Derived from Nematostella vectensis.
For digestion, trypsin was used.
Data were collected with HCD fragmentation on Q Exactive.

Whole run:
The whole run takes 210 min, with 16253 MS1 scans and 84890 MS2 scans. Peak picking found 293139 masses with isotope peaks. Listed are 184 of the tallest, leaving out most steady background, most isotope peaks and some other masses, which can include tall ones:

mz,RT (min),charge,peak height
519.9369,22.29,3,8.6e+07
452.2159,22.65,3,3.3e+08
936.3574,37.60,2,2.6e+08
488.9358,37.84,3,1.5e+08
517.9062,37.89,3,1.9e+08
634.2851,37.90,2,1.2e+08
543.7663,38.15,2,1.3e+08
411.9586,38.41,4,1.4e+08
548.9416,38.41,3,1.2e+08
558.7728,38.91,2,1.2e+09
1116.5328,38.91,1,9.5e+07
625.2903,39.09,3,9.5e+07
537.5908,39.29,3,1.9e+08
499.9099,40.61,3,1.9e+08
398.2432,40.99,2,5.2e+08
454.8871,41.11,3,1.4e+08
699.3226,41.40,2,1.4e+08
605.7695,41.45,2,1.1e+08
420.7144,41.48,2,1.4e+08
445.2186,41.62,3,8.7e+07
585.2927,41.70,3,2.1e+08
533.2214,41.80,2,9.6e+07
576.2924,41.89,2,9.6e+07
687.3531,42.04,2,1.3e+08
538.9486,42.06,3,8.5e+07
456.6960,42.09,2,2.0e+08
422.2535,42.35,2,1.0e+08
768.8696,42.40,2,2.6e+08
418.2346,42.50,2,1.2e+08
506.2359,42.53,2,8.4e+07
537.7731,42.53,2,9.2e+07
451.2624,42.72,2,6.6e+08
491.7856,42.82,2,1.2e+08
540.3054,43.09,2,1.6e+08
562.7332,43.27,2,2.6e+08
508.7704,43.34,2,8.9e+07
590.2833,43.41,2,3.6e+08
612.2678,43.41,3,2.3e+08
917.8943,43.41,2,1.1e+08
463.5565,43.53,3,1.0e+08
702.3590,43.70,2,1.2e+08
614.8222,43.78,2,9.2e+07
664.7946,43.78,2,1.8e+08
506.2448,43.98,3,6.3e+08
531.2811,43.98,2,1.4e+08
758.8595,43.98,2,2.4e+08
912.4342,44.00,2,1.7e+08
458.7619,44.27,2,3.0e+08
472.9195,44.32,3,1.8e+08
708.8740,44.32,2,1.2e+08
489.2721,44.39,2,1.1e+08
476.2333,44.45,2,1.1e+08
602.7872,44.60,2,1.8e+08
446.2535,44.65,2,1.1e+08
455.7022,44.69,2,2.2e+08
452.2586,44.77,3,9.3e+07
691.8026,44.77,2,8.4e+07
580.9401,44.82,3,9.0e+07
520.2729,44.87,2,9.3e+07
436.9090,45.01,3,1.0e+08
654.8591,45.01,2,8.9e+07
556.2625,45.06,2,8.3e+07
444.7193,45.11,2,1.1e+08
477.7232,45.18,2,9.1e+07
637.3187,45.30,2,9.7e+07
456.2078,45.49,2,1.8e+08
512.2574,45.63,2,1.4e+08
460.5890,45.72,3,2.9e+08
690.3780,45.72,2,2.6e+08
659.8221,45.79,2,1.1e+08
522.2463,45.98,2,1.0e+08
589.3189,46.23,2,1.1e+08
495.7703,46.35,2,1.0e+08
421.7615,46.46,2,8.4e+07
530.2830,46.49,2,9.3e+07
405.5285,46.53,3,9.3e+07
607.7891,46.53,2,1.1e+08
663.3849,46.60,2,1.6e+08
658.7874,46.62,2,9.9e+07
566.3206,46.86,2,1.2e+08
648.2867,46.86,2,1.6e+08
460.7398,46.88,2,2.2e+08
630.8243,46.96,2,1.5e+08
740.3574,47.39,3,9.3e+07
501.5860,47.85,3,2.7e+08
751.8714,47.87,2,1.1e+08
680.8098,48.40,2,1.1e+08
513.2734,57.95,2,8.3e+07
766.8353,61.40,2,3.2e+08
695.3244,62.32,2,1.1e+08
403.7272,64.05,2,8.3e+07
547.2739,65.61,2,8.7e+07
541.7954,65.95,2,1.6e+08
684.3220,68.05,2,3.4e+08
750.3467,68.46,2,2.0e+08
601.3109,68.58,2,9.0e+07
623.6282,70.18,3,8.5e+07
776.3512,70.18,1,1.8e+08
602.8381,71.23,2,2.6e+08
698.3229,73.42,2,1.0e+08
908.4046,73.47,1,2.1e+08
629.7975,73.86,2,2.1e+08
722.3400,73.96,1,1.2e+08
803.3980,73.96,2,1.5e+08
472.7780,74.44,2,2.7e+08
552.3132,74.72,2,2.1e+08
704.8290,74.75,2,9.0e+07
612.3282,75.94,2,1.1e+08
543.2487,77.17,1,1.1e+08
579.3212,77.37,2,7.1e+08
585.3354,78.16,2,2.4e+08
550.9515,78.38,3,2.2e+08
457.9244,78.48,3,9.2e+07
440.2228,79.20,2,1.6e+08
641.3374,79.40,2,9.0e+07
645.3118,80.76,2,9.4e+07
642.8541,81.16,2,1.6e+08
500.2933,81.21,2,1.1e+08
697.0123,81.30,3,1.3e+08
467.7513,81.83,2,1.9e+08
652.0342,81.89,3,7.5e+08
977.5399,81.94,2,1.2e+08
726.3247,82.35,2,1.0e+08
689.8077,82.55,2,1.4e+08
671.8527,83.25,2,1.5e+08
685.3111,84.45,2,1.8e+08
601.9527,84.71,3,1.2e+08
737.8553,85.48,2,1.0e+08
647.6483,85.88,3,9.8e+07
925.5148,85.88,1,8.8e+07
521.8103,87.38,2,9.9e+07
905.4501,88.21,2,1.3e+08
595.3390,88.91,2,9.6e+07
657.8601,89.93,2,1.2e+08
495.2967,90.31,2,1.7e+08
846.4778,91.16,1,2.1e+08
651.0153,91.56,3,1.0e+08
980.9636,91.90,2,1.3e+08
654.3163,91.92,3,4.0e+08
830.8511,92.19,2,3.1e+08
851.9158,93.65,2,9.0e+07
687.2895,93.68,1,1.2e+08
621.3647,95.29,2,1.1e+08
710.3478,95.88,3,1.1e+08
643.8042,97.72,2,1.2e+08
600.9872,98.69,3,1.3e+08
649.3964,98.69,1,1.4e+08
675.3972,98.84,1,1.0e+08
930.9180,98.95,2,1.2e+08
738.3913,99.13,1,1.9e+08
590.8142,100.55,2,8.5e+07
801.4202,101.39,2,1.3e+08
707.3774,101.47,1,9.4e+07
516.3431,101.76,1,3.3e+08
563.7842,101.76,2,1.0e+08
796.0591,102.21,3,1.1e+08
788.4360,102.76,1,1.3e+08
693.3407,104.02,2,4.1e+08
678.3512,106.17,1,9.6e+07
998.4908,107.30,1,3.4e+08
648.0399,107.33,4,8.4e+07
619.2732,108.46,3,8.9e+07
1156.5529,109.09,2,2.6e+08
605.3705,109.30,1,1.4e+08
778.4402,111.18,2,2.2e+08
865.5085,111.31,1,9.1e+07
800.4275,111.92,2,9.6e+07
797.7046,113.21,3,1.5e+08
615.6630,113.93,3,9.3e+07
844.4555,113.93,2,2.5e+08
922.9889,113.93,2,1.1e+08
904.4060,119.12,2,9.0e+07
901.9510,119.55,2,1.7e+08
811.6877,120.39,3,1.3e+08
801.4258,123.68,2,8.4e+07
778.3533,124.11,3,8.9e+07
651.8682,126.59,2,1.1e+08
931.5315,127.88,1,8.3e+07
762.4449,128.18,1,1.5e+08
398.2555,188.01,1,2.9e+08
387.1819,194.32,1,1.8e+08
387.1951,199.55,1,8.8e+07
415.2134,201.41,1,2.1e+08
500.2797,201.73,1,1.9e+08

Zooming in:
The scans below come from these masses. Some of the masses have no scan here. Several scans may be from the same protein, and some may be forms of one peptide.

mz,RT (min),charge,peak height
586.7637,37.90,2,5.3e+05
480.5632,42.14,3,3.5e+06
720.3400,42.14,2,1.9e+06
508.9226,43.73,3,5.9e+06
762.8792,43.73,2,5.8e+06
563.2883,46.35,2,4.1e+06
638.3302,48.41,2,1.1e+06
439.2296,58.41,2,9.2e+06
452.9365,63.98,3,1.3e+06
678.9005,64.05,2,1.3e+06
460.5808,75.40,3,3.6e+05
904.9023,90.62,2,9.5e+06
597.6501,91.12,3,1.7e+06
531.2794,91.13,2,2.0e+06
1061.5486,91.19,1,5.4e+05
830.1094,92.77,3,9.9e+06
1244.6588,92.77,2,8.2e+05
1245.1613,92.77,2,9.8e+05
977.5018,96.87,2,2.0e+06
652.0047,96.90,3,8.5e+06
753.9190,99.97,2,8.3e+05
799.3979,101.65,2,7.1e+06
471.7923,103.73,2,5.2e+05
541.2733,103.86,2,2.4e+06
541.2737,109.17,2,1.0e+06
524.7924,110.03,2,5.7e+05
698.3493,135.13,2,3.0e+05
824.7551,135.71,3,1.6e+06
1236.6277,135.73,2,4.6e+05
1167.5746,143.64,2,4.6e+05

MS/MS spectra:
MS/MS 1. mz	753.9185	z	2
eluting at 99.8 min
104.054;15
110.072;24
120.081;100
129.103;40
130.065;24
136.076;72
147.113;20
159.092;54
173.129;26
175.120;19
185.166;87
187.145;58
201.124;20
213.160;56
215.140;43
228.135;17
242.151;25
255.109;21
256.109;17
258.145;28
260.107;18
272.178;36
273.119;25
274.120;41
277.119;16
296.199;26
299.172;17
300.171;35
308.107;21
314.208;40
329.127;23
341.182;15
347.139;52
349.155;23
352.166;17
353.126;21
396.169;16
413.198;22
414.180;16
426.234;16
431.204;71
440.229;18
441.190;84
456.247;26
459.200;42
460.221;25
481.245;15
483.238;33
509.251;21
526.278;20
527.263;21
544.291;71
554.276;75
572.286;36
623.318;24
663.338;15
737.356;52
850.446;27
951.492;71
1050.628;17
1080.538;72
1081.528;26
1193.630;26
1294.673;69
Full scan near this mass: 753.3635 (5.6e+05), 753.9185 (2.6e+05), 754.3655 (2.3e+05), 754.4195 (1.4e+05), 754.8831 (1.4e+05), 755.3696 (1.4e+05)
Top candidate: VITLETLNGEVYR
Reliability: 99%
Source protein: Small nuclear ribonucleoprotein Sm D3 (NEMVEDRAFT_v1g86522, A7RM92)
Assignments:
a2	185.166
Imm-Y	136.076
y9	1080.538
y8	951.492
y11	1294.673
b2	213.160
y6	737.356
b3	314.208
y7	850.446
b3-18	296.199
y10	1193.630
y5	623.318
y1	175.120

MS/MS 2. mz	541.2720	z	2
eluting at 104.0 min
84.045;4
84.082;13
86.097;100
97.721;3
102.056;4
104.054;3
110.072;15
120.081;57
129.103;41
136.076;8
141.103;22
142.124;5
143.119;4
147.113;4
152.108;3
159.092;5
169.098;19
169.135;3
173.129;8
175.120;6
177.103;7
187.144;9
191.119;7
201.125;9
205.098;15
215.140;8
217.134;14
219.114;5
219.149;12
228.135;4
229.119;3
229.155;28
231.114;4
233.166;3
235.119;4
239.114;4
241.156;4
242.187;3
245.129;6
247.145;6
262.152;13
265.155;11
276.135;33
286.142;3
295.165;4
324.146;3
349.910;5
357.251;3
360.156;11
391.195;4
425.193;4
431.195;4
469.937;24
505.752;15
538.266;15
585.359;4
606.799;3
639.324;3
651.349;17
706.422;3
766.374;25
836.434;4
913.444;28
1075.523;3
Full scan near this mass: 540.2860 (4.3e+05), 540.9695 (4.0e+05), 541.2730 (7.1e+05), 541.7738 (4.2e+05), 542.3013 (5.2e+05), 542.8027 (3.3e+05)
Top candidate: APFDLFESR
Reliability: 99%
Source protein: Histidine kinase/HSP90-like ATPase domain-containing protein (NEMVEDRAFT_v1g178640, A7RJ66)
Assignments:
Imm-L/I	86.097
Imm-F	120.081
y7	913.444
y6	766.374
a2	141.103
b2	169.098
y5	651.349
y8^2+	505.752
y4	538.266
internal PF-28	217.134
y2	262.152
internal PFD	360.156
internal DL-28	201.125
internal PF	245.129
y1	175.120
y3	391.195
b4	431.195
Imm-E	102.056
Imm-E-18	84.045
internal DL	229.119

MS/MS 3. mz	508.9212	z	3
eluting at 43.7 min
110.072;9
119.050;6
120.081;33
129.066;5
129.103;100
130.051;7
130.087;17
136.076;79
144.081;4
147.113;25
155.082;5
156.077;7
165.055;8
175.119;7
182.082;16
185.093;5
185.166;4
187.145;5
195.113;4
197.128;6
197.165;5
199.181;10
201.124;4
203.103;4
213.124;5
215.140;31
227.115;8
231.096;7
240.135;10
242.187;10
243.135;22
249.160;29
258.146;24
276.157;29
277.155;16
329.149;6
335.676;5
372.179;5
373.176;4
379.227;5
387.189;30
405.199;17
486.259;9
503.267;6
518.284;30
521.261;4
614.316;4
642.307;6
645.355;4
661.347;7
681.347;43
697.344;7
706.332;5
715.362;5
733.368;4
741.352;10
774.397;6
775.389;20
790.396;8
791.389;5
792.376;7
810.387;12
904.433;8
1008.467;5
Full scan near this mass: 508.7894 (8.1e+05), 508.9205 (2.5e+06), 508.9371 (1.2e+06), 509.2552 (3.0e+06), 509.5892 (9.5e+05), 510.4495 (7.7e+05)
Top candidate: LKEDQTEYLEEK
Reliability: 99%
Source protein: Histidine kinase/HSP90-like ATPase domain-containing protein (NEMVEDRAFT_v1g178640, A7RJ66)
Assignments:
y1-18	129.103
Imm-Y	136.076
y5	681.347
internal LE-28	215.140
y4	518.284
y3-18	387.189
internal YL-28	249.160
y2	276.157
y1	147.113
y2-18	258.146
internal LE	243.135
y3	405.199
y1-17	130.087
internal YL	277.155
y6	810.387
b2	242.187
b4	486.259
y6-18	792.376
y11^2+	706.332
b6	715.362
internal LEE	372.179
internal KED	373.176
b5	614.316
y3^2+	203.103

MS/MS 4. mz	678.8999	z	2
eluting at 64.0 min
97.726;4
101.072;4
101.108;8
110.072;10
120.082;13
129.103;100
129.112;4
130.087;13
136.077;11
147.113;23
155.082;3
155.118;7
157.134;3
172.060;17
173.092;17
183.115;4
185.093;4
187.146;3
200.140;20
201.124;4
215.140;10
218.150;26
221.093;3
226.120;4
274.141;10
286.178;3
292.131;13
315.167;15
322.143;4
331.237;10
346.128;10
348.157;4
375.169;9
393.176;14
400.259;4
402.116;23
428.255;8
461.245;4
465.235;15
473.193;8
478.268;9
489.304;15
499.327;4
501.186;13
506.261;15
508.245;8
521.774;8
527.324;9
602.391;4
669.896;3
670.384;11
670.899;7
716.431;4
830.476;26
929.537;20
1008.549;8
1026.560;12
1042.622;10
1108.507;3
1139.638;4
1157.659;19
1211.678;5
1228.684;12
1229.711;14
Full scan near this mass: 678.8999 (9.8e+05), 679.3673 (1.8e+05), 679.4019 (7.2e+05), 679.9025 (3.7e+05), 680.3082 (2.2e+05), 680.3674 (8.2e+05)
Top candidate: KADLVNNLGTIAK
Reliability: 99%
Source protein: Histidine kinase/HSP90-like ATPase domain-containing protein (NEMVEDRAFT_v1g178640, A7RJ66)
Assignments:
y1-18	129.103
y2	218.150
y8	830.476
y1	147.113
b2	200.140
y9	929.537
y11	1157.659
y5	489.304
b3	315.167
y1-17	130.087
y12	1228.684
b10	1026.560
parent-17^2+	670.384
y10	1042.622
internal TI	215.140
y3	331.237
b5	527.324
a1	101.108
b10-18	1008.549
b4	428.255
y12-17	1211.678
y6	602.391
b11	1139.638
a4	400.259
y2-17	201.124
a5	499.327
b2-17	183.115
y7	716.431
internal TIA	286.178
parent-18^2+	669.896
internal TI-28	187.146

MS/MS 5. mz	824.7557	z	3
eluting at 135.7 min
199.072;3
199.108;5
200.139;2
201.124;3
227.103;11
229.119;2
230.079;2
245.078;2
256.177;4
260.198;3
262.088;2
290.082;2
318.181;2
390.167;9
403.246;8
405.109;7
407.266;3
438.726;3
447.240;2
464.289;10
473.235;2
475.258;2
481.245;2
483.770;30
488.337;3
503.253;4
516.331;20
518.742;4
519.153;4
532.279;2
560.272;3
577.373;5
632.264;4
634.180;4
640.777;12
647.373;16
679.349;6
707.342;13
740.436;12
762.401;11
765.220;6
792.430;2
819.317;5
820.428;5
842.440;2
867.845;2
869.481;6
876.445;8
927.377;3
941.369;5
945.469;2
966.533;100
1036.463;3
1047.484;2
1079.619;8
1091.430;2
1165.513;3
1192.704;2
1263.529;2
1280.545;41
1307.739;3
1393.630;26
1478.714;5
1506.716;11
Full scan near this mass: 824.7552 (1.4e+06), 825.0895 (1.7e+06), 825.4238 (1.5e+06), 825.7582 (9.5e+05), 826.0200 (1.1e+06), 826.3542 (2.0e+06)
Top candidate: RVFIMDNC[Carbamidomethyl]EDLIPEYLGFIK
Reliability: 99%
Source protein: Histidine kinase/HSP90-like ATPase domain-containing protein (NEMVEDRAFT_v1g178640, A7RJ66)
Assignments:
y8	966.533
b10	1280.545
y8^2+	483.770
b11	1393.630
b4	516.331
b5	647.373
internal PEYLGF	707.342
b10^2+	640.777
y6	740.436
internal PE	227.103
b6	762.401
b12	1506.716
y4	464.289
internal PEY	390.167
y9	1079.619
b7	876.445
b3	403.246
internal C[Carbamidomethyl]ED	405.109
y7	869.481
internal PE-28	199.108
y5	577.373
a12	1478.714
b2	256.177
b8^2+	518.742
internal DNC[Carbamidomethyl]E	519.153
internal IPEY	503.253
b10-17^2+	632.264
b7^2+	438.726
internal DL-28	201.124
y11	1307.739
internal PEYLG	560.272
y2	260.198
y3	407.266
a4	488.337
b9	1165.513
internal ED	245.078
internal DL	229.119
b10-17	1263.529
y8-17^2+	475.258
internal DN	230.079
y10	1192.704
internal C[Carbamidomethyl]E-28	262.088
internal C[Carbamidomethyl]E	290.082
internal LGF	318.181
internal YLGF	481.245

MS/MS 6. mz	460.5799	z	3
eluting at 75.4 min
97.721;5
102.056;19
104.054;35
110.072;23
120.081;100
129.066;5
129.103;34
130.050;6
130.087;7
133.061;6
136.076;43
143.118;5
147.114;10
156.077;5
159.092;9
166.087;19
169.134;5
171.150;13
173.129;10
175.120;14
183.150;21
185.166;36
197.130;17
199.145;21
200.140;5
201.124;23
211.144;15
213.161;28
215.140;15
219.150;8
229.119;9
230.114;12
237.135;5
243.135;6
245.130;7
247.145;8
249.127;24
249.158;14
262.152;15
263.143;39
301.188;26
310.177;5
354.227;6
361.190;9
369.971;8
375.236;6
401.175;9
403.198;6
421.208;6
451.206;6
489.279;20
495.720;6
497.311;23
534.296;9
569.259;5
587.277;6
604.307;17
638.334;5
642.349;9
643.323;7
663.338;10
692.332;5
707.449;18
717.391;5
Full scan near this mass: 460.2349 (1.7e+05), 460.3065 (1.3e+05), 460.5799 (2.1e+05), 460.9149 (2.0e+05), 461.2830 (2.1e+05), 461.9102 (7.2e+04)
Top candidate: KYEIELDNLSR
Reliability: 99%
Source protein: Protein kinase domain-containing protein (NEMVEDRAFT_v1g82599, A7RIM4)
Assignments:
Imm-Y	136.076
y4	489.279
Imm-E	102.056
y5	604.307
y2	262.152
y1	175.120
b5	663.338
b4	534.296
b3-18	403.198
y5-17	587.277
y3	375.236
b3	421.208
y6	717.391

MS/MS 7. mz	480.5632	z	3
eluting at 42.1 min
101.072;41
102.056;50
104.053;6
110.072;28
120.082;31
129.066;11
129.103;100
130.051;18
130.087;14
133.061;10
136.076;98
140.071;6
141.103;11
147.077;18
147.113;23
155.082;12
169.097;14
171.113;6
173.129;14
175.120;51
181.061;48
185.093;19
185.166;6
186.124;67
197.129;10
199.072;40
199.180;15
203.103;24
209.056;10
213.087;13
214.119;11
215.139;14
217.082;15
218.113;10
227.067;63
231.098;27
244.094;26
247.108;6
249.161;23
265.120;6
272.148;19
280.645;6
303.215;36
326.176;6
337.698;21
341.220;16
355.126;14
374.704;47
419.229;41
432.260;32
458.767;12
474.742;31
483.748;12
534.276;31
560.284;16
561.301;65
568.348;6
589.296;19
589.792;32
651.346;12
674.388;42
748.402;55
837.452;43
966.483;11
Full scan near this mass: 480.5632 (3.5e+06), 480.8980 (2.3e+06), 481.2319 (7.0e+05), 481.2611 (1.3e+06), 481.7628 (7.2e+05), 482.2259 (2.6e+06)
Top candidate: EDQTEYLEEKR
Reliability: 99%
Source protein: Histidine kinase/HSP90-like ATPase domain-containing protein (NEMVEDRAFT_v1g178640, A7RJ66)
Assignments:
Imm-Y	136.076
y4	561.301
b2-18	227.067
y1	175.120
a1	102.056
y6	837.452
y5	674.388
Imm-Q	101.072
y6^2+	419.229
y2	303.215
y3	432.260
y9-17^2+	589.792
y7-18^2+	474.742
y8^2+	534.276
internal TE	231.098
internal DQ	244.094
internal TE-28	203.103
y5^2+	337.698
y9-18^2+	589.296
y4-18^2+	272.148
a2	217.082
b3-18	355.126
internal TE-18	213.087
y7^2+	483.748

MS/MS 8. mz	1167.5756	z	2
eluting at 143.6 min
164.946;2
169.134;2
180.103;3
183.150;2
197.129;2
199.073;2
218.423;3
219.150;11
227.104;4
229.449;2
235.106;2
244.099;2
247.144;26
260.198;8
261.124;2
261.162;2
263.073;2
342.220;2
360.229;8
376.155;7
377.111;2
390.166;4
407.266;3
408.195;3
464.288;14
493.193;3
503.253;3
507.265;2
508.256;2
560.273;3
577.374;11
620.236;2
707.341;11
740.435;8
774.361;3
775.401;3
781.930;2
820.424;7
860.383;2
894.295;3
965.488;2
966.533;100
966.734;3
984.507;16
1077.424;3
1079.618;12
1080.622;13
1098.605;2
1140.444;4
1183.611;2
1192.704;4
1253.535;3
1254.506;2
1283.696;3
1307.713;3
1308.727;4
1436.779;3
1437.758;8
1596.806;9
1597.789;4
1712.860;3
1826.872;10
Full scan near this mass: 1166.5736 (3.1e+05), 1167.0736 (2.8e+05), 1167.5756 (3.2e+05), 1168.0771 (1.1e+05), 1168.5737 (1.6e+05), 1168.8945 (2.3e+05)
Top candidate: VFIM[Oxidation]DNC[Carbamidomethyl]EDLIPEYLGFIK with an M+2 precursor
Reliability: 90%
Alternatives: VFIM[Oxidation]DN[Deamidated]C[Carbamidomethyl]EDLIPEYLGFIK with an M+1 precursor, probability 5%
A deamidated peptide is hard to tell from a heavier isotope of the unmodified one.
Source protein: Histidine kinase/HSP90-like ATPase domain-containing protein (NEMVEDRAFT_v1g178640, A7RJ66)
Assignments (best match):
y8	966.533
b2	247.144
y4	464.288
y9 isotope	1080.622
y9	1079.618
y5	577.374
internal PEYLGF	707.341
a2	219.150
y13	1596.806
b3	360.229
y6	740.435
y2	260.198
internal IM[Oxidation]D	376.155
b9	1140.444
internal PEY	390.166
internal PE	227.104
y10	1192.704
y12	1436.779
y3	407.266
internal FIM[Oxidation]	408.195
internal IPEY	503.253
internal PEYLG	560.273
b10	1253.535
b4	507.265
b3-18	342.220
internal M[Oxidation]D	263.073
internal M[Oxidation]DN	377.111
internal FI	261.162

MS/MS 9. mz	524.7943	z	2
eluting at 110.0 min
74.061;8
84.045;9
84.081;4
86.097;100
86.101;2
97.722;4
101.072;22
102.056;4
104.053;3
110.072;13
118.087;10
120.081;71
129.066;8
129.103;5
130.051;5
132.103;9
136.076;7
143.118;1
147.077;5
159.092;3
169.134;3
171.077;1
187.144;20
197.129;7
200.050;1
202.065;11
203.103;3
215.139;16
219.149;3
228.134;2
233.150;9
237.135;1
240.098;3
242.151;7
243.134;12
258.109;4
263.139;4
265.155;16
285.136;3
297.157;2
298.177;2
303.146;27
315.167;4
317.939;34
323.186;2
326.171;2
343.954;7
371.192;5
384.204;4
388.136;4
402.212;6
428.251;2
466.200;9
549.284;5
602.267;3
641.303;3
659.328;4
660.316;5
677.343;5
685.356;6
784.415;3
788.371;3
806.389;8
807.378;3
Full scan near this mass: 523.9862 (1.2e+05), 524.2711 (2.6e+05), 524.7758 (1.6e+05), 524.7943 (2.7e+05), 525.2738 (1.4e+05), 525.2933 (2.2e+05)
Top candidate: VSQLEQVFV
Reliability: 60%
Source protein: Small nuclear ribonucleoprotein Sm D3 (NEMVEDRAFT_v1g86522, A7RM92), if the peptide is right
Assignments:
Imm-L/I	86.097
Imm-F	120.081
Imm-Q	101.072
y2	265.155
y1	118.087
Imm-E-18	84.045
b6	685.356
internal QLE	371.192
Imm-E	102.056
b3	315.167
b7	784.415
b3-18	297.157
b4	428.251

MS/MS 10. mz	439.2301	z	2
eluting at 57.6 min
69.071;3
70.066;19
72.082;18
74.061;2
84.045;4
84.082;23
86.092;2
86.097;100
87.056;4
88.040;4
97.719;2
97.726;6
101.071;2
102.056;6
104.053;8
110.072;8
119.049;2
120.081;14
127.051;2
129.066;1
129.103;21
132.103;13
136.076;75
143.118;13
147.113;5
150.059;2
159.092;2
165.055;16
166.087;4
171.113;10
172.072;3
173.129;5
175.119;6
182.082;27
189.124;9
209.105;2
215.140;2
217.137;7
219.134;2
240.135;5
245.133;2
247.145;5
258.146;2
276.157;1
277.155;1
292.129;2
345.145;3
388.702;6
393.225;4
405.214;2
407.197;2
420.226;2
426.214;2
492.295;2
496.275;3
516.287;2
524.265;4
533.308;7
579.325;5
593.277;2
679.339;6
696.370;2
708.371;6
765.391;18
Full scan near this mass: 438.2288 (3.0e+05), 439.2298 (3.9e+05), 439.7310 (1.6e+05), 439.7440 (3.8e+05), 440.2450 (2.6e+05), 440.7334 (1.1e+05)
Top candidate: TPDEIFR
Reliability: 55%
Source protein: J domain-containing protein (NEMVEDRAFT_v1g190857, A7SKN4), if the peptide is right
Assignments:
Imm-L/I	86.097
Imm-P	70.066
Imm-F	120.081
a2	171.113
Imm-E	102.056
y6^2+	388.702
y5	679.339
y1	175.119
Imm-E-18	84.045
Imm-D	88.040
a1	74.061

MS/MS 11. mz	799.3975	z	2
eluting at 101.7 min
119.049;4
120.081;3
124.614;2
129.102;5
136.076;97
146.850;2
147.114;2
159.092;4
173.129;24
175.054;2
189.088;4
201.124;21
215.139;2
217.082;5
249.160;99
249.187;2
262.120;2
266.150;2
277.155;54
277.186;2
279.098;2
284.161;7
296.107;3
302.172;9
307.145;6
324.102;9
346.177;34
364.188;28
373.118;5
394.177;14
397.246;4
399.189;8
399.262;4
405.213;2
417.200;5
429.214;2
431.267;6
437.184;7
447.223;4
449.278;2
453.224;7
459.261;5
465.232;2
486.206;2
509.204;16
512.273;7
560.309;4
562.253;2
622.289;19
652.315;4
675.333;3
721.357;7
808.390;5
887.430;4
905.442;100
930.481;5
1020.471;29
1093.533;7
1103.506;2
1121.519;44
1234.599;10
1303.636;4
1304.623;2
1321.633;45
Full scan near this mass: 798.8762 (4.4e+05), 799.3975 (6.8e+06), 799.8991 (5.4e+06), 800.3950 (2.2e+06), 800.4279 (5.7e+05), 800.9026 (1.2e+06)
Top candidate: YLSLTDPSVLDSC[Carbamidomethyl]K
Reliability: 99%
Source protein: Histidine kinase/HSP90-like ATPase domain-containing protein (NEMVEDRAFT_v1g178640, A7RJ66)
Assignments:
y8	905.442
a2	249.160
Imm-Y	136.076
b2	277.155
y12	1321.633
y10	1121.519
b3-18	346.177
y9	1020.471
b3	364.188
internal LS-28	173.129
internal LS	201.124
y5	622.289
y4	509.204
y3	394.177
y11	1234.599
internal SLT	302.172
internal DPSV	399.189
internal PSV	284.161
internal PSVLD	512.273
y6	721.357
y8^2+	453.224
y2	307.145
y7	808.390
internal SLTD	417.200
b4-18	459.261
y1-18	129.102
internal TD	217.082
internal PSVL	397.246
y12-18^2+	652.315
internal TD-28	189.088
y12-18	1303.636
b5-18	560.309
y8-18	887.430
b6-18	675.333
internal LT	215.139
y1	147.114
internal PSV-18	266.150
y10-18	1103.506

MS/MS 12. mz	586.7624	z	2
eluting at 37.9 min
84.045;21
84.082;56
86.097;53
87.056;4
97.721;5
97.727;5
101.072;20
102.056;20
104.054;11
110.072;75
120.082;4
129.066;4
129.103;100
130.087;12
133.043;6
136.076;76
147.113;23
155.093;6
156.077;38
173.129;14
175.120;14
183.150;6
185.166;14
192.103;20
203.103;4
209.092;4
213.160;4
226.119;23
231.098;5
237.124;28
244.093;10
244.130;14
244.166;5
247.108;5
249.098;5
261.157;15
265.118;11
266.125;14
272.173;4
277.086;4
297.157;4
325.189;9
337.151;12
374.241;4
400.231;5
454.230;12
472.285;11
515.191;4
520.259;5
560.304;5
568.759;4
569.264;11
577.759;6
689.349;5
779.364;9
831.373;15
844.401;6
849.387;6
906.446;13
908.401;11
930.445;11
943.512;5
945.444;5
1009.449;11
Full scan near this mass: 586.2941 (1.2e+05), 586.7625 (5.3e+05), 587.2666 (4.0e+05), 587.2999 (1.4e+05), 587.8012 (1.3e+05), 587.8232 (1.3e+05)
Top candidate: YTEM[Oxidation]EELNK
Reliability: 99%
Source protein: Histidine kinase/HSP90-like ATPase domain-containing protein (NEMVEDRAFT_v1g178640, A7RJ66)
Assignments:
y1-18	129.103
Imm-Y	136.076
Imm-K-17	84.082
Imm-L/I	86.097
a2	237.124
y1	147.113
Imm-E-18	84.045
Imm-E	102.056
y2	261.157
y2-17	244.130
y1-17	130.087
y8	1009.449
y7	908.401
b2	265.118
Imm-M	104.054
y6	779.364
parent-18^2+	577.759
b2-18	247.108
y3	374.241
Imm-N	87.056

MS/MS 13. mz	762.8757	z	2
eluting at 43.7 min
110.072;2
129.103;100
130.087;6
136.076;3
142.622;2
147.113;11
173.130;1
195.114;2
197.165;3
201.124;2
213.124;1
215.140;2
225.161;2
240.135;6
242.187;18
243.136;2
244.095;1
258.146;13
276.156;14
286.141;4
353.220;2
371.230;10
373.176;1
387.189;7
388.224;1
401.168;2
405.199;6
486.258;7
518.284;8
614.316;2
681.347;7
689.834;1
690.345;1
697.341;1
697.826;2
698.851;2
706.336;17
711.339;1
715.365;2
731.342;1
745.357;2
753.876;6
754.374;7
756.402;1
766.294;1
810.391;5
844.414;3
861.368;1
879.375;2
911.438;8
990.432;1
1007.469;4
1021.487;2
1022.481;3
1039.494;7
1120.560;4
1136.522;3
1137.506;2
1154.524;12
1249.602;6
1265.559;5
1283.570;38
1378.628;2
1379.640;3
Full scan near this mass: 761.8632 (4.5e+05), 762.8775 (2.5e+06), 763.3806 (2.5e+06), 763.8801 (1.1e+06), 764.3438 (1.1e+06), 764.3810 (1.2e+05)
Same neutral mass as scan 3, in a different charge state and at about the same time. The peaks in common include that scan's b6, y1, y2, y3, y4, y5, y6 and y11^2+.
Top candidate: LKEDQTEYLEEK
Reliability: 90%
Source protein: Histidine kinase/HSP90-like ATPase domain-containing protein (NEMVEDRAFT_v1g178640, A7RJ66)
Assignments:
y1-18	129.103
y10	1283.570
b2	242.187
y11^2+	706.336
y2	276.156
y2-18	258.146
y9	1154.524
y1	147.113
b3	371.230
y4	518.284
y7	911.438
y8	1039.494
y5	681.347
y3-18	387.189
b4	486.258
parent-18^2+ isotope	754.374
parent-18^2+	753.876
y3	405.199
b10	1249.602
y1-17	130.087
y6	810.391
y10-18	1265.559
b8	1007.469
b9	1120.560
y9-18	1136.522
Imm-Y	136.076
b7	844.414
b2-17	225.161
b5	614.316
y9-17	1137.506
internal LE	243.136
b3-18	353.220
y11-17^2+	697.826
internal LE-28	215.140
b6	715.365
y8-18	1021.487
internal DQ	244.095
internal KED	373.176

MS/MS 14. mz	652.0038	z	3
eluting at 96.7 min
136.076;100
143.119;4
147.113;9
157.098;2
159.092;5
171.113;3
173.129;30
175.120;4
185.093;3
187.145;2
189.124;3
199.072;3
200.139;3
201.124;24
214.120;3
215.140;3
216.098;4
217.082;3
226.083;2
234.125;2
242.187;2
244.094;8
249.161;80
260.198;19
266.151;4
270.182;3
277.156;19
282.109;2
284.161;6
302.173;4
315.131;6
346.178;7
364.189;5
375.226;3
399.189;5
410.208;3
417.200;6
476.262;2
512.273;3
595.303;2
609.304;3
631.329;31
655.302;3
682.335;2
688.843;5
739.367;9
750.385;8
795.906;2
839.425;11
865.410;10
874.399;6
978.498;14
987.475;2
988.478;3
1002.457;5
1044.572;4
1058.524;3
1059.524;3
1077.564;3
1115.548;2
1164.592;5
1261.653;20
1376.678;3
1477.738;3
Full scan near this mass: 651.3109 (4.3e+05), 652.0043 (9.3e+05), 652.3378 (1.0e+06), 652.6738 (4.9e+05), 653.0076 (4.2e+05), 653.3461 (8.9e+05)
Relative to scan 11, the neutral mass is about 356.21 Da heavier. Recurring here: scan 11's b2, b3 and y1. Shifted by that mass: that scan's y3 to 750.385 (y6 here), y4 to 865.410 (y7 here), y5 to 978.498 (y8 here), y6 to 1077.564 (y9 here), y7 to 1164.592 (y10 here).
Top candidate: YLSLTDPSVLDSC[Carbamidomethyl]KDLK
Reliability: 99%
Source protein: Histidine kinase/HSP90-like ATPase domain-containing protein (NEMVEDRAFT_v1g178640, A7RJ66)
Assignments:
Imm-Y	136.076
a2	249.161
y11^2+	631.329
internal LS-28	173.129
internal LS	201.124
y11	1261.653
b2	277.156
y2	260.198
y8	978.498
y15^2+	839.425
y7	865.410
y1	147.113
y13^2+	739.367
y6	750.385
b3-18	346.178
internal SLTD	417.200
internal PSV	284.161
b3	364.189
y12^2+	688.843
internal DPSV	399.189
y10	1164.592
internal SLT	302.173
internal PSV-18	266.151
internal PS	185.093
y13	1477.738
internal PSVLD	512.273
internal TD	217.082
y12	1376.678
y9	1077.564
internal TD-18	199.072
y3	375.226
internal LT	215.140
y2-18	242.187
internal LT-28	187.145
y14^2+	795.906
internal PS-28	157.098

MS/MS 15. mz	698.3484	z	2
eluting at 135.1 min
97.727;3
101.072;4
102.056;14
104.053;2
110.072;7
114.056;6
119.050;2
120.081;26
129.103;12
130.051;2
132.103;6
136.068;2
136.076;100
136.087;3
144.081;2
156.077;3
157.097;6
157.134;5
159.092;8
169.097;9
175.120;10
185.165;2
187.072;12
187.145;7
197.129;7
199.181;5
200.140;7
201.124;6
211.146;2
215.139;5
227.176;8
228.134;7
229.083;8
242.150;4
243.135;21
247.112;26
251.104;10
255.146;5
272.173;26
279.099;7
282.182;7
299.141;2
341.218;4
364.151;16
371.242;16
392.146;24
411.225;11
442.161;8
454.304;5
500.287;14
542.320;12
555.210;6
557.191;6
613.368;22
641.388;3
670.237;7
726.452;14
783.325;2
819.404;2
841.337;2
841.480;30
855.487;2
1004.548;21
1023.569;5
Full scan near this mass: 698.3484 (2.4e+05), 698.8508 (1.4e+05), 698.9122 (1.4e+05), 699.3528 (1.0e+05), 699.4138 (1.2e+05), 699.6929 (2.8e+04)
Top candidate: [Acetyl]-ADYYDILEVPR
Reliability: 99%
Source protein: J domain-containing protein (NEMVEDRAFT_v1g190857, A7SKN4)
Assignments:
Imm-Y	136.076
y7	841.480
y2	272.173
b3	392.146
y5	613.368
internal LE	243.135
y8	1004.548
a3	364.151
y3	371.242
y4	500.287
y6	726.452
Imm-E	102.056
internal DY-28	251.104
y1	175.120
internal DYY	442.161
b2	229.083
internal IL	227.176
internal DY	279.099
internal VP	197.129
b5	670.237
internal DYYD	557.191
b4	555.210
b1	114.056
internal LE-28	215.139
y2-17	255.146
internal IL-28	199.181
b6	783.325

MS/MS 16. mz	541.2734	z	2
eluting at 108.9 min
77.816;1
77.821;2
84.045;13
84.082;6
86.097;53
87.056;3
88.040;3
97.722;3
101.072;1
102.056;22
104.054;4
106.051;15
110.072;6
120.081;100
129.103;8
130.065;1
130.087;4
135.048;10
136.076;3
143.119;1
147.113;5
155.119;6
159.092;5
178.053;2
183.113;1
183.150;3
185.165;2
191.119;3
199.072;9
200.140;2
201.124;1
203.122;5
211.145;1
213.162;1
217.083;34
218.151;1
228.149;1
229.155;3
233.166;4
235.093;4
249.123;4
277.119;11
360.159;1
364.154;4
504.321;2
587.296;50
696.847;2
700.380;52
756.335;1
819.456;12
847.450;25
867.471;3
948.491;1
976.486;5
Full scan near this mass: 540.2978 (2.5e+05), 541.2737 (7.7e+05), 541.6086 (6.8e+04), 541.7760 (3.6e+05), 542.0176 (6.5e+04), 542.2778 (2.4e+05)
Top candidate: RAPFDLFES
Reliability: 98%
Source protein: Histidine kinase/HSP90-like ATPase domain-containing protein (NEMVEDRAFT_v1g178640, A7RJ66)
Assignments:
Imm-F	120.081
Imm-L/I	86.097
b6	700.380
b5	587.296
y2-18	217.083
b7	847.450
Imm-E	102.056
y1	106.051
Imm-E-18	84.045
a7	819.456
internal FE	277.119
b8	976.486
internal FE-28	249.123
y2	235.093
y3-18	364.154
y1-18	88.040
b2	228.149
internal PFD	360.159
a8	948.491

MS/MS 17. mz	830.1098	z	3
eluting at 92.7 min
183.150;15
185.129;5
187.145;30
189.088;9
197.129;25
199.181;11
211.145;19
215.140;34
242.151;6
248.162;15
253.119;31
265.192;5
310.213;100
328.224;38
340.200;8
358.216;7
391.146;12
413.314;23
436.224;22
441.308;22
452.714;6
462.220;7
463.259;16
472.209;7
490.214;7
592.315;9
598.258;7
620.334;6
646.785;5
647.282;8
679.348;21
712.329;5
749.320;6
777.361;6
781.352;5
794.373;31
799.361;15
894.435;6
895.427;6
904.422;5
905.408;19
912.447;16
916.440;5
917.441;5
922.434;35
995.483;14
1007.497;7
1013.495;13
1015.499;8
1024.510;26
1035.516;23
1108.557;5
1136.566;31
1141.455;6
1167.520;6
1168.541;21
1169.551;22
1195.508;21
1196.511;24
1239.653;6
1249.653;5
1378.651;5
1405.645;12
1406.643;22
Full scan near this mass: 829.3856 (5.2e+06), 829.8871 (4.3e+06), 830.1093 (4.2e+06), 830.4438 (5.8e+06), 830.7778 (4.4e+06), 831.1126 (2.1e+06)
Top candidate: ITLIPNKEENSLTIQDSGVGMTK
Reliability: 99%
Source protein: Histidine kinase/HSP90-like ATPase domain-containing protein (NEMVEDRAFT_v1g178640, A7RJ66)
Assignments:
b3-18	310.213
b3	328.224
y9	922.434
b2	215.140
y11	1136.566
y8	794.373
a2	187.145
y19^2+	1024.510
b2-18	197.129
y10	1035.516
a4	413.314
b4	441.308
y4	436.224
y7	679.348
y9-17	905.408
internal IP	211.145
internal IP-28	183.150
y2	248.162
y6	592.315
internal PNK	340.200
y19-18^2+	1015.499
internal IQ	242.151
b11	1239.653
b11^2+	620.334
y9-18^2+	452.714
internal PNKEEN	712.329
y9-18	904.422
y12	1249.653

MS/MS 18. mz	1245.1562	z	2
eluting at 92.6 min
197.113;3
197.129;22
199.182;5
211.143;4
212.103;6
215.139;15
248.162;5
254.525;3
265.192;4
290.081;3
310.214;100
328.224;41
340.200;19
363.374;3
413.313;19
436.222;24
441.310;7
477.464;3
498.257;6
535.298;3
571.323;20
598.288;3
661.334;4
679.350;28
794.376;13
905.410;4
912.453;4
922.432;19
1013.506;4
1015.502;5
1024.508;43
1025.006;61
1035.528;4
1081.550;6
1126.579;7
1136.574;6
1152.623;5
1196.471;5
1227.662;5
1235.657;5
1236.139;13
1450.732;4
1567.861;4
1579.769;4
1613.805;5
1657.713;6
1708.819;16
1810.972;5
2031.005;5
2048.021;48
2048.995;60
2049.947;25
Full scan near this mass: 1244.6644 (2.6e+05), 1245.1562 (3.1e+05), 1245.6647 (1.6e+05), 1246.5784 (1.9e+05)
Relative to scan 17, this peptide measures about 0.99 Da heavier. Recurring here: that scan's b4, y2, y4, y7, y8, y9, y10 and y11. Moved by the same mass, divided by the ion's charge: that scan's y19^2+ to 1025.006.
Top candidate: ITLIPN[Deamidated]KEENSLTIQDSGVGMTK
Reliability: 95%
Source protein: Histidine kinase/HSP90-like ATPase domain-containing protein (NEMVEDRAFT_v1g178640, A7RJ66)
Assignments:
b3-18	310.214
y19^2+	1025.006
y19	2048.995
b3	328.224
y7	679.350
y4	436.222
b2-18	197.129
y9	922.432
a4	413.313
y16	1708.819
b2	215.139
parent-18^2+	1236.139
y8	794.376
b4	441.310
y11	1136.574
y20^2+	1081.550
y2	248.162
b16	1810.972
y19-18	2031.005
y14	1450.732
y10	1035.528
b14	1567.861
y9-17	905.410
y15	1579.769
y7-18	661.334
y5	535.298

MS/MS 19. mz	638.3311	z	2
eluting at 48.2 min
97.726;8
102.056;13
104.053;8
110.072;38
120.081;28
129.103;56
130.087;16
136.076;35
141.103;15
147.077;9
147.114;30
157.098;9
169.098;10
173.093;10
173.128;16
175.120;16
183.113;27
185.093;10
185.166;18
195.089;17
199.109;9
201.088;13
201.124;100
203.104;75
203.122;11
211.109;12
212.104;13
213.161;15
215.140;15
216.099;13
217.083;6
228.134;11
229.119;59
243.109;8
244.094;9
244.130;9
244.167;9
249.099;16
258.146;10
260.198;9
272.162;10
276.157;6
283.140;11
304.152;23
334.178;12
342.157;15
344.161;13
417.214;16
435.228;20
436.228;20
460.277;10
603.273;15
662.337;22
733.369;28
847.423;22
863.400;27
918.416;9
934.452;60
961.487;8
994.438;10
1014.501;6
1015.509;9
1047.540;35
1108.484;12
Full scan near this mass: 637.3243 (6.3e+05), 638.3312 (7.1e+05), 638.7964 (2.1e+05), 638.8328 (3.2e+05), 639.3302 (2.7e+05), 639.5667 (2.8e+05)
Top candidate: EVISNASDALEK
Reliability: 99%
Source protein: a variant or close relative of Histidine kinase/HSP90-like ATPase domain-containing protein (NEMVEDRAFT_v1g178640, A7RJ66)
Assignments:
a2	201.124
y9	934.452
b2	229.119
y1-18	129.103
y10	1047.540
y1	147.114
y7	733.369
y6	662.337
y8	847.423
y1-17	130.087
a1	102.056
b2-18	211.109
y2-18	258.146
y4	460.277
y2	276.157

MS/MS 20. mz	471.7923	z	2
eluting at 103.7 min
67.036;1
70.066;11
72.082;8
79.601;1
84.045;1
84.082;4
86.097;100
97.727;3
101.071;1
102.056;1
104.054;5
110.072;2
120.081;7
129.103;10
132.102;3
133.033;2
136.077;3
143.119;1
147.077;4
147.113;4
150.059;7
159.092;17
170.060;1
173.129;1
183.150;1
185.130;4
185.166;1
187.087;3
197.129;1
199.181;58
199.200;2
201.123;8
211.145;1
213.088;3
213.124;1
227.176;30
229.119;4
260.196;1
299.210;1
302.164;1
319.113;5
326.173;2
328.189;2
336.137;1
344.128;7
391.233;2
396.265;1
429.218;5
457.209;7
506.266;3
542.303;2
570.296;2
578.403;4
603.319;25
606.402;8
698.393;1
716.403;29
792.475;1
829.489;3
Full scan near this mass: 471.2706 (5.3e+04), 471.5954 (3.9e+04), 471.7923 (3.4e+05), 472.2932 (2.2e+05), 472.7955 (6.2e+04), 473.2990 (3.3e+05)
Top candidate: LILPDMLK
Reliability: 99%
Source protein: Small nuclear ribonucleoprotein Sm D3 (NEMVEDRAFT_v1g86522, A7RM92)
Assignments:
Imm-L/I	86.097
a2	199.181
b2	227.176
y6	716.403
y5	603.319
Imm-P	70.066
y1-18	129.103
internal PDM	344.128
internal LPDM	457.209
Imm-M	104.054
Imm-K-17	84.082
y1	147.113
internal PD	213.088
y4	506.266
y7	829.489
internal LPD	326.173
internal LP	211.145
y2	260.196
y5^2+	302.164
internal LP-28	183.150
y6-18	698.393

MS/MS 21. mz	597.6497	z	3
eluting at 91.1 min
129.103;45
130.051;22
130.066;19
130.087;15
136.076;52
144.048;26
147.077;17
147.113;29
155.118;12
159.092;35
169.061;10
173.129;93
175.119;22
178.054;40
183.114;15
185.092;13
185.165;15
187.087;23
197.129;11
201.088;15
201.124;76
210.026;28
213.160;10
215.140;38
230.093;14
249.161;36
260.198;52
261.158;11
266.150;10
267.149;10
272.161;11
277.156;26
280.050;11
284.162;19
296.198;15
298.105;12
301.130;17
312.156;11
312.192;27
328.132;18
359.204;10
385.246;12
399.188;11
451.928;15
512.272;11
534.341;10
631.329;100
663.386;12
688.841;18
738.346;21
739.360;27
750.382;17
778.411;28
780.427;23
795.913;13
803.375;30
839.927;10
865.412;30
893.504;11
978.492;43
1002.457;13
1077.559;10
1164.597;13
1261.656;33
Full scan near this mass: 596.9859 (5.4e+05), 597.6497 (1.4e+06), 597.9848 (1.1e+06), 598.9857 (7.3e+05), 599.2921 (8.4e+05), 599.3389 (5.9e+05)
Compared with scan 14, this peptide measures about 163.06 Da lighter. Shared peaks include that scan's y8, y9, y10, y11, y11^2+, y12^2+, y13^2+ and y14^2+. Shifted by that mass: scan 14's b3 to 201.124 (b2 here).
Top candidate: LSLTDPSVLDSC[Carbamidomethyl]KDLK
Reliability: 99%
Source protein: Histidine kinase/HSP90-like ATPase domain-containing protein (NEMVEDRAFT_v1g178640, A7RJ66)
Assignments:
y11^2+	631.329
a2	173.129
b2	201.124
y2	260.198
y1-18	129.103
y8	978.492
internal LT	215.140
y11	1261.656
y7	865.412
y1	147.113
y13^2+	739.360
internal PSV	284.162
y12^2+	688.841
y6	750.382
internal VL-28	185.165
b2-18	183.114
y1-17	130.087
b3-18	296.198
internal PS	185.092
y10	1164.597
y14^2+	795.913
internal DPSV	399.188
internal LT-18	197.129
b5-18	512.272
internal VL	213.160
internal PSV-18	266.150
y9	1077.559

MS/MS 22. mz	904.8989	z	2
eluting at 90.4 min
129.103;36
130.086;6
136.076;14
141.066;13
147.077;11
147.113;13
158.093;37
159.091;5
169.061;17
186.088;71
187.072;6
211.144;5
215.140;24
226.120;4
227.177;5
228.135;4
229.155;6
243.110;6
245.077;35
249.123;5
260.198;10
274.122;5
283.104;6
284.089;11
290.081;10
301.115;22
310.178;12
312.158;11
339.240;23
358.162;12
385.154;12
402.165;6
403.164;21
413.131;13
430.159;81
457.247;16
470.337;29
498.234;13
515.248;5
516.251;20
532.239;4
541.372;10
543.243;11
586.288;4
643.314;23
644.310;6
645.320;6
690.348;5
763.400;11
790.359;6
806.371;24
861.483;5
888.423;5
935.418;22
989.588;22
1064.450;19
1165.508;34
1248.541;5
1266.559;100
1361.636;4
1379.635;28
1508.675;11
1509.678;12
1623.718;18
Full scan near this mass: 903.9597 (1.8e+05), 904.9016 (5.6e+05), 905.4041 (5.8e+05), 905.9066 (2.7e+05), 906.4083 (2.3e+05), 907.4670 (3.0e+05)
Top candidate: NADEITTEEYGEFYK
Reliability: 99%
Source protein: Histidine kinase/HSP90-like ATPase domain-containing protein (NEMVEDRAFT_v1g178640, A7RJ66)
Assignments:
y10	1266.559
b4	430.159
b2	186.088
a2	158.093
y1-18	129.103
internal DE	245.077
y9	1165.508
y11	1379.635
internal IT	215.140
y6	806.371
y5	643.314
b3	301.115
y7	935.418
y8	1064.450
y13	1623.718
b2-17	169.061
y3	457.247
Imm-Y	136.076
y1	147.113
b4-17	413.131
y12 isotope	1509.678
internal DEI	358.162
y2	310.178
b5	543.243
y12	1508.675
b3-17	284.089
a4	402.165
y1-17	130.086
b3-18	283.104
internal AD	187.072
a5	515.248
y10-18	1248.541
y11-18	1361.636
y4	586.288

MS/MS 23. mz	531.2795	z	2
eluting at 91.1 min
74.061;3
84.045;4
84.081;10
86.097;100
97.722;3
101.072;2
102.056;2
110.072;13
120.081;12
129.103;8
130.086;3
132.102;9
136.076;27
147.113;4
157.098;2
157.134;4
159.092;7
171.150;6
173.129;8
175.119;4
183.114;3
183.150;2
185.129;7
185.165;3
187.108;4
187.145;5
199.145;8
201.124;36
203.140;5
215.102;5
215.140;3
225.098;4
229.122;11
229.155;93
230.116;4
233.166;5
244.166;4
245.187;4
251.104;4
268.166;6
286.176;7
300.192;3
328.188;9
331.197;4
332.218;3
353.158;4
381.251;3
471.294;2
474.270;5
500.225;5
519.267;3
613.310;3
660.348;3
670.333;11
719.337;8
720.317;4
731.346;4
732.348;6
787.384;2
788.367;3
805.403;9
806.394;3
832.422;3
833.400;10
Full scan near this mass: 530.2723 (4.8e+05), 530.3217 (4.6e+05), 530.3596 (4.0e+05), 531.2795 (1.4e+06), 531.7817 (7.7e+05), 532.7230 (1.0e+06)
Top candidate: HSQFIGYPL
Reliability: 99%
Source protein: Histidine kinase/HSP90-like ATPase domain-containing protein (NEMVEDRAFT_v1g178640, A7RJ66)
Assignments:
Imm-L/I	86.097
y2	229.155
Imm-Y	136.076
Imm-H	110.072
Imm-F	120.081
b6	670.333
b7	833.400
a7	805.403
y1	132.102
b4	500.225
b2	225.098
Imm-Q-17	84.045
b3	353.158
b5	613.310
Imm-Q	101.072

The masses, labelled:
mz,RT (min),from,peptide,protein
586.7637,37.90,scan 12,YTEM[Oxidation]EELNK,Histidine kinase/HSP90-like ATPase domain-containing protein (A7RJ66)
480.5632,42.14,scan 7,EDQTEYLEEKR,Histidine kinase/HSP90-like ATPase domain-containing protein (A7RJ66)
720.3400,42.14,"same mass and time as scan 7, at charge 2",EDQTEYLEEKR,Histidine kinase/HSP90-like ATPase domain-containing protein (A7RJ66)
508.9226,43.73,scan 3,LKEDQTEYLEEK,Histidine kinase/HSP90-like ATPase domain-containing protein (A7RJ66)
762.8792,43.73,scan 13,LKEDQTEYLEEK,Histidine kinase/HSP90-like ATPase domain-containing protein (A7RJ66)
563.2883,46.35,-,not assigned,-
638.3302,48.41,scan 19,EVISNASDALEK,a variant or close relative of Histidine kinase/HSP90-like ATPase domain-containing protein (A7RJ66)
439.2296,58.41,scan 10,TPDEIFR (uncertain),"J domain-containing protein (A7SKN4), if the peptide is right"
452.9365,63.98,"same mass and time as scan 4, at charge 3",KADLVNNLGTIAK,Histidine kinase/HSP90-like ATPase domain-containing protein (A7RJ66)
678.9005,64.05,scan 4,KADLVNNLGTIAK,Histidine kinase/HSP90-like ATPase domain-containing protein (A7RJ66)
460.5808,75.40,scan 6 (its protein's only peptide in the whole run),KYEIELDNLSR,Protein kinase domain-containing protein (A7RIM4) (rests on one peptide)
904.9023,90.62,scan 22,NADEITTEEYGEFYK,Histidine kinase/HSP90-like ATPase domain-containing protein (A7RJ66)
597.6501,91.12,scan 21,LSLTDPSVLDSC[Carbamidomethyl]KDLK,Histidine kinase/HSP90-like ATPase domain-containing protein (A7RJ66)
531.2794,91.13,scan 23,HSQFIGYPL,Histidine kinase/HSP90-like ATPase domain-containing protein (A7RJ66)
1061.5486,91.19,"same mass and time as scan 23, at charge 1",HSQFIGYPL,Histidine kinase/HSP90-like ATPase domain-containing protein (A7RJ66)
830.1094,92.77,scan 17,ITLIPNKEENSLTIQDSGVGMTK,Histidine kinase/HSP90-like ATPase domain-containing protein (A7RJ66)
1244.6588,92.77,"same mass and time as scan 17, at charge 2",ITLIPNKEENSLTIQDSGVGMTK,Histidine kinase/HSP90-like ATPase domain-containing protein (A7RJ66)
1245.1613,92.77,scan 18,ITLIPN[Deamidated]KEENSLTIQDSGVGMTK,Histidine kinase/HSP90-like ATPase domain-containing protein (A7RJ66)
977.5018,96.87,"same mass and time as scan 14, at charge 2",YLSLTDPSVLDSC[Carbamidomethyl]KDLK,Histidine kinase/HSP90-like ATPase domain-containing protein (A7RJ66)
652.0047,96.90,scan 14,YLSLTDPSVLDSC[Carbamidomethyl]KDLK,Histidine kinase/HSP90-like ATPase domain-containing protein (A7RJ66)
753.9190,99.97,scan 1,VITLETLNGEVYR,Small nuclear ribonucleoprotein Sm D3 (A7RM92)
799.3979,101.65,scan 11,YLSLTDPSVLDSC[Carbamidomethyl]K,Histidine kinase/HSP90-like ATPase domain-containing protein (A7RJ66)
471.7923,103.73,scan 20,LILPDMLK,Small nuclear ribonucleoprotein Sm D3 (A7RM92)
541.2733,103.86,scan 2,APFDLFESR,Histidine kinase/HSP90-like ATPase domain-containing protein (A7RJ66)
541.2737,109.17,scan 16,RAPFDLFES,Histidine kinase/HSP90-like ATPase domain-containing protein (A7RJ66)
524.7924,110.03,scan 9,VSQLEQVFV (uncertain),"Small nuclear ribonucleoprotein Sm D3 (A7RM92), if the peptide is right"
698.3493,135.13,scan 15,[Acetyl]-ADYYDILEVPR,J domain-containing protein (A7SKN4)
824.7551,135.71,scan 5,RVFIMDNC[Carbamidomethyl]EDLIPEYLGFIK,Histidine kinase/HSP90-like ATPase domain-containing protein (A7RJ66)
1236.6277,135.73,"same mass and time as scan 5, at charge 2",RVFIMDNC[Carbamidomethyl]EDLIPEYLGFIK,Histidine kinase/HSP90-like ATPase domain-containing protein (A7RJ66)
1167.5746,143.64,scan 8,VFIM[Oxidation]DNC[Carbamidomethyl]EDLIPEYLGFIK with an M+2 precursor,Histidine kinase/HSP90-like ATPase domain-containing protein (A7RJ66)

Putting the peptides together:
- Scans 1 and 20: 2 peptides of Small nuclear ribonucleoprotein Sm D3 (NEMVEDRAFT_v1g86522, A7RM92). These scans cover residues 17-29 and 71-78 of its 110 residues. Scan 9 may belong here too.
- Scans 2, 3, 4, 5, 7, 8, 11, 12, 13, 14, 16, 17, 18, 19, 21, 22 and 23: 15 peptides of Histidine kinase/HSP90-like ATPase domain-containing protein (NEMVEDRAFT_v1g178640, A7RJ66) or of its close relatives.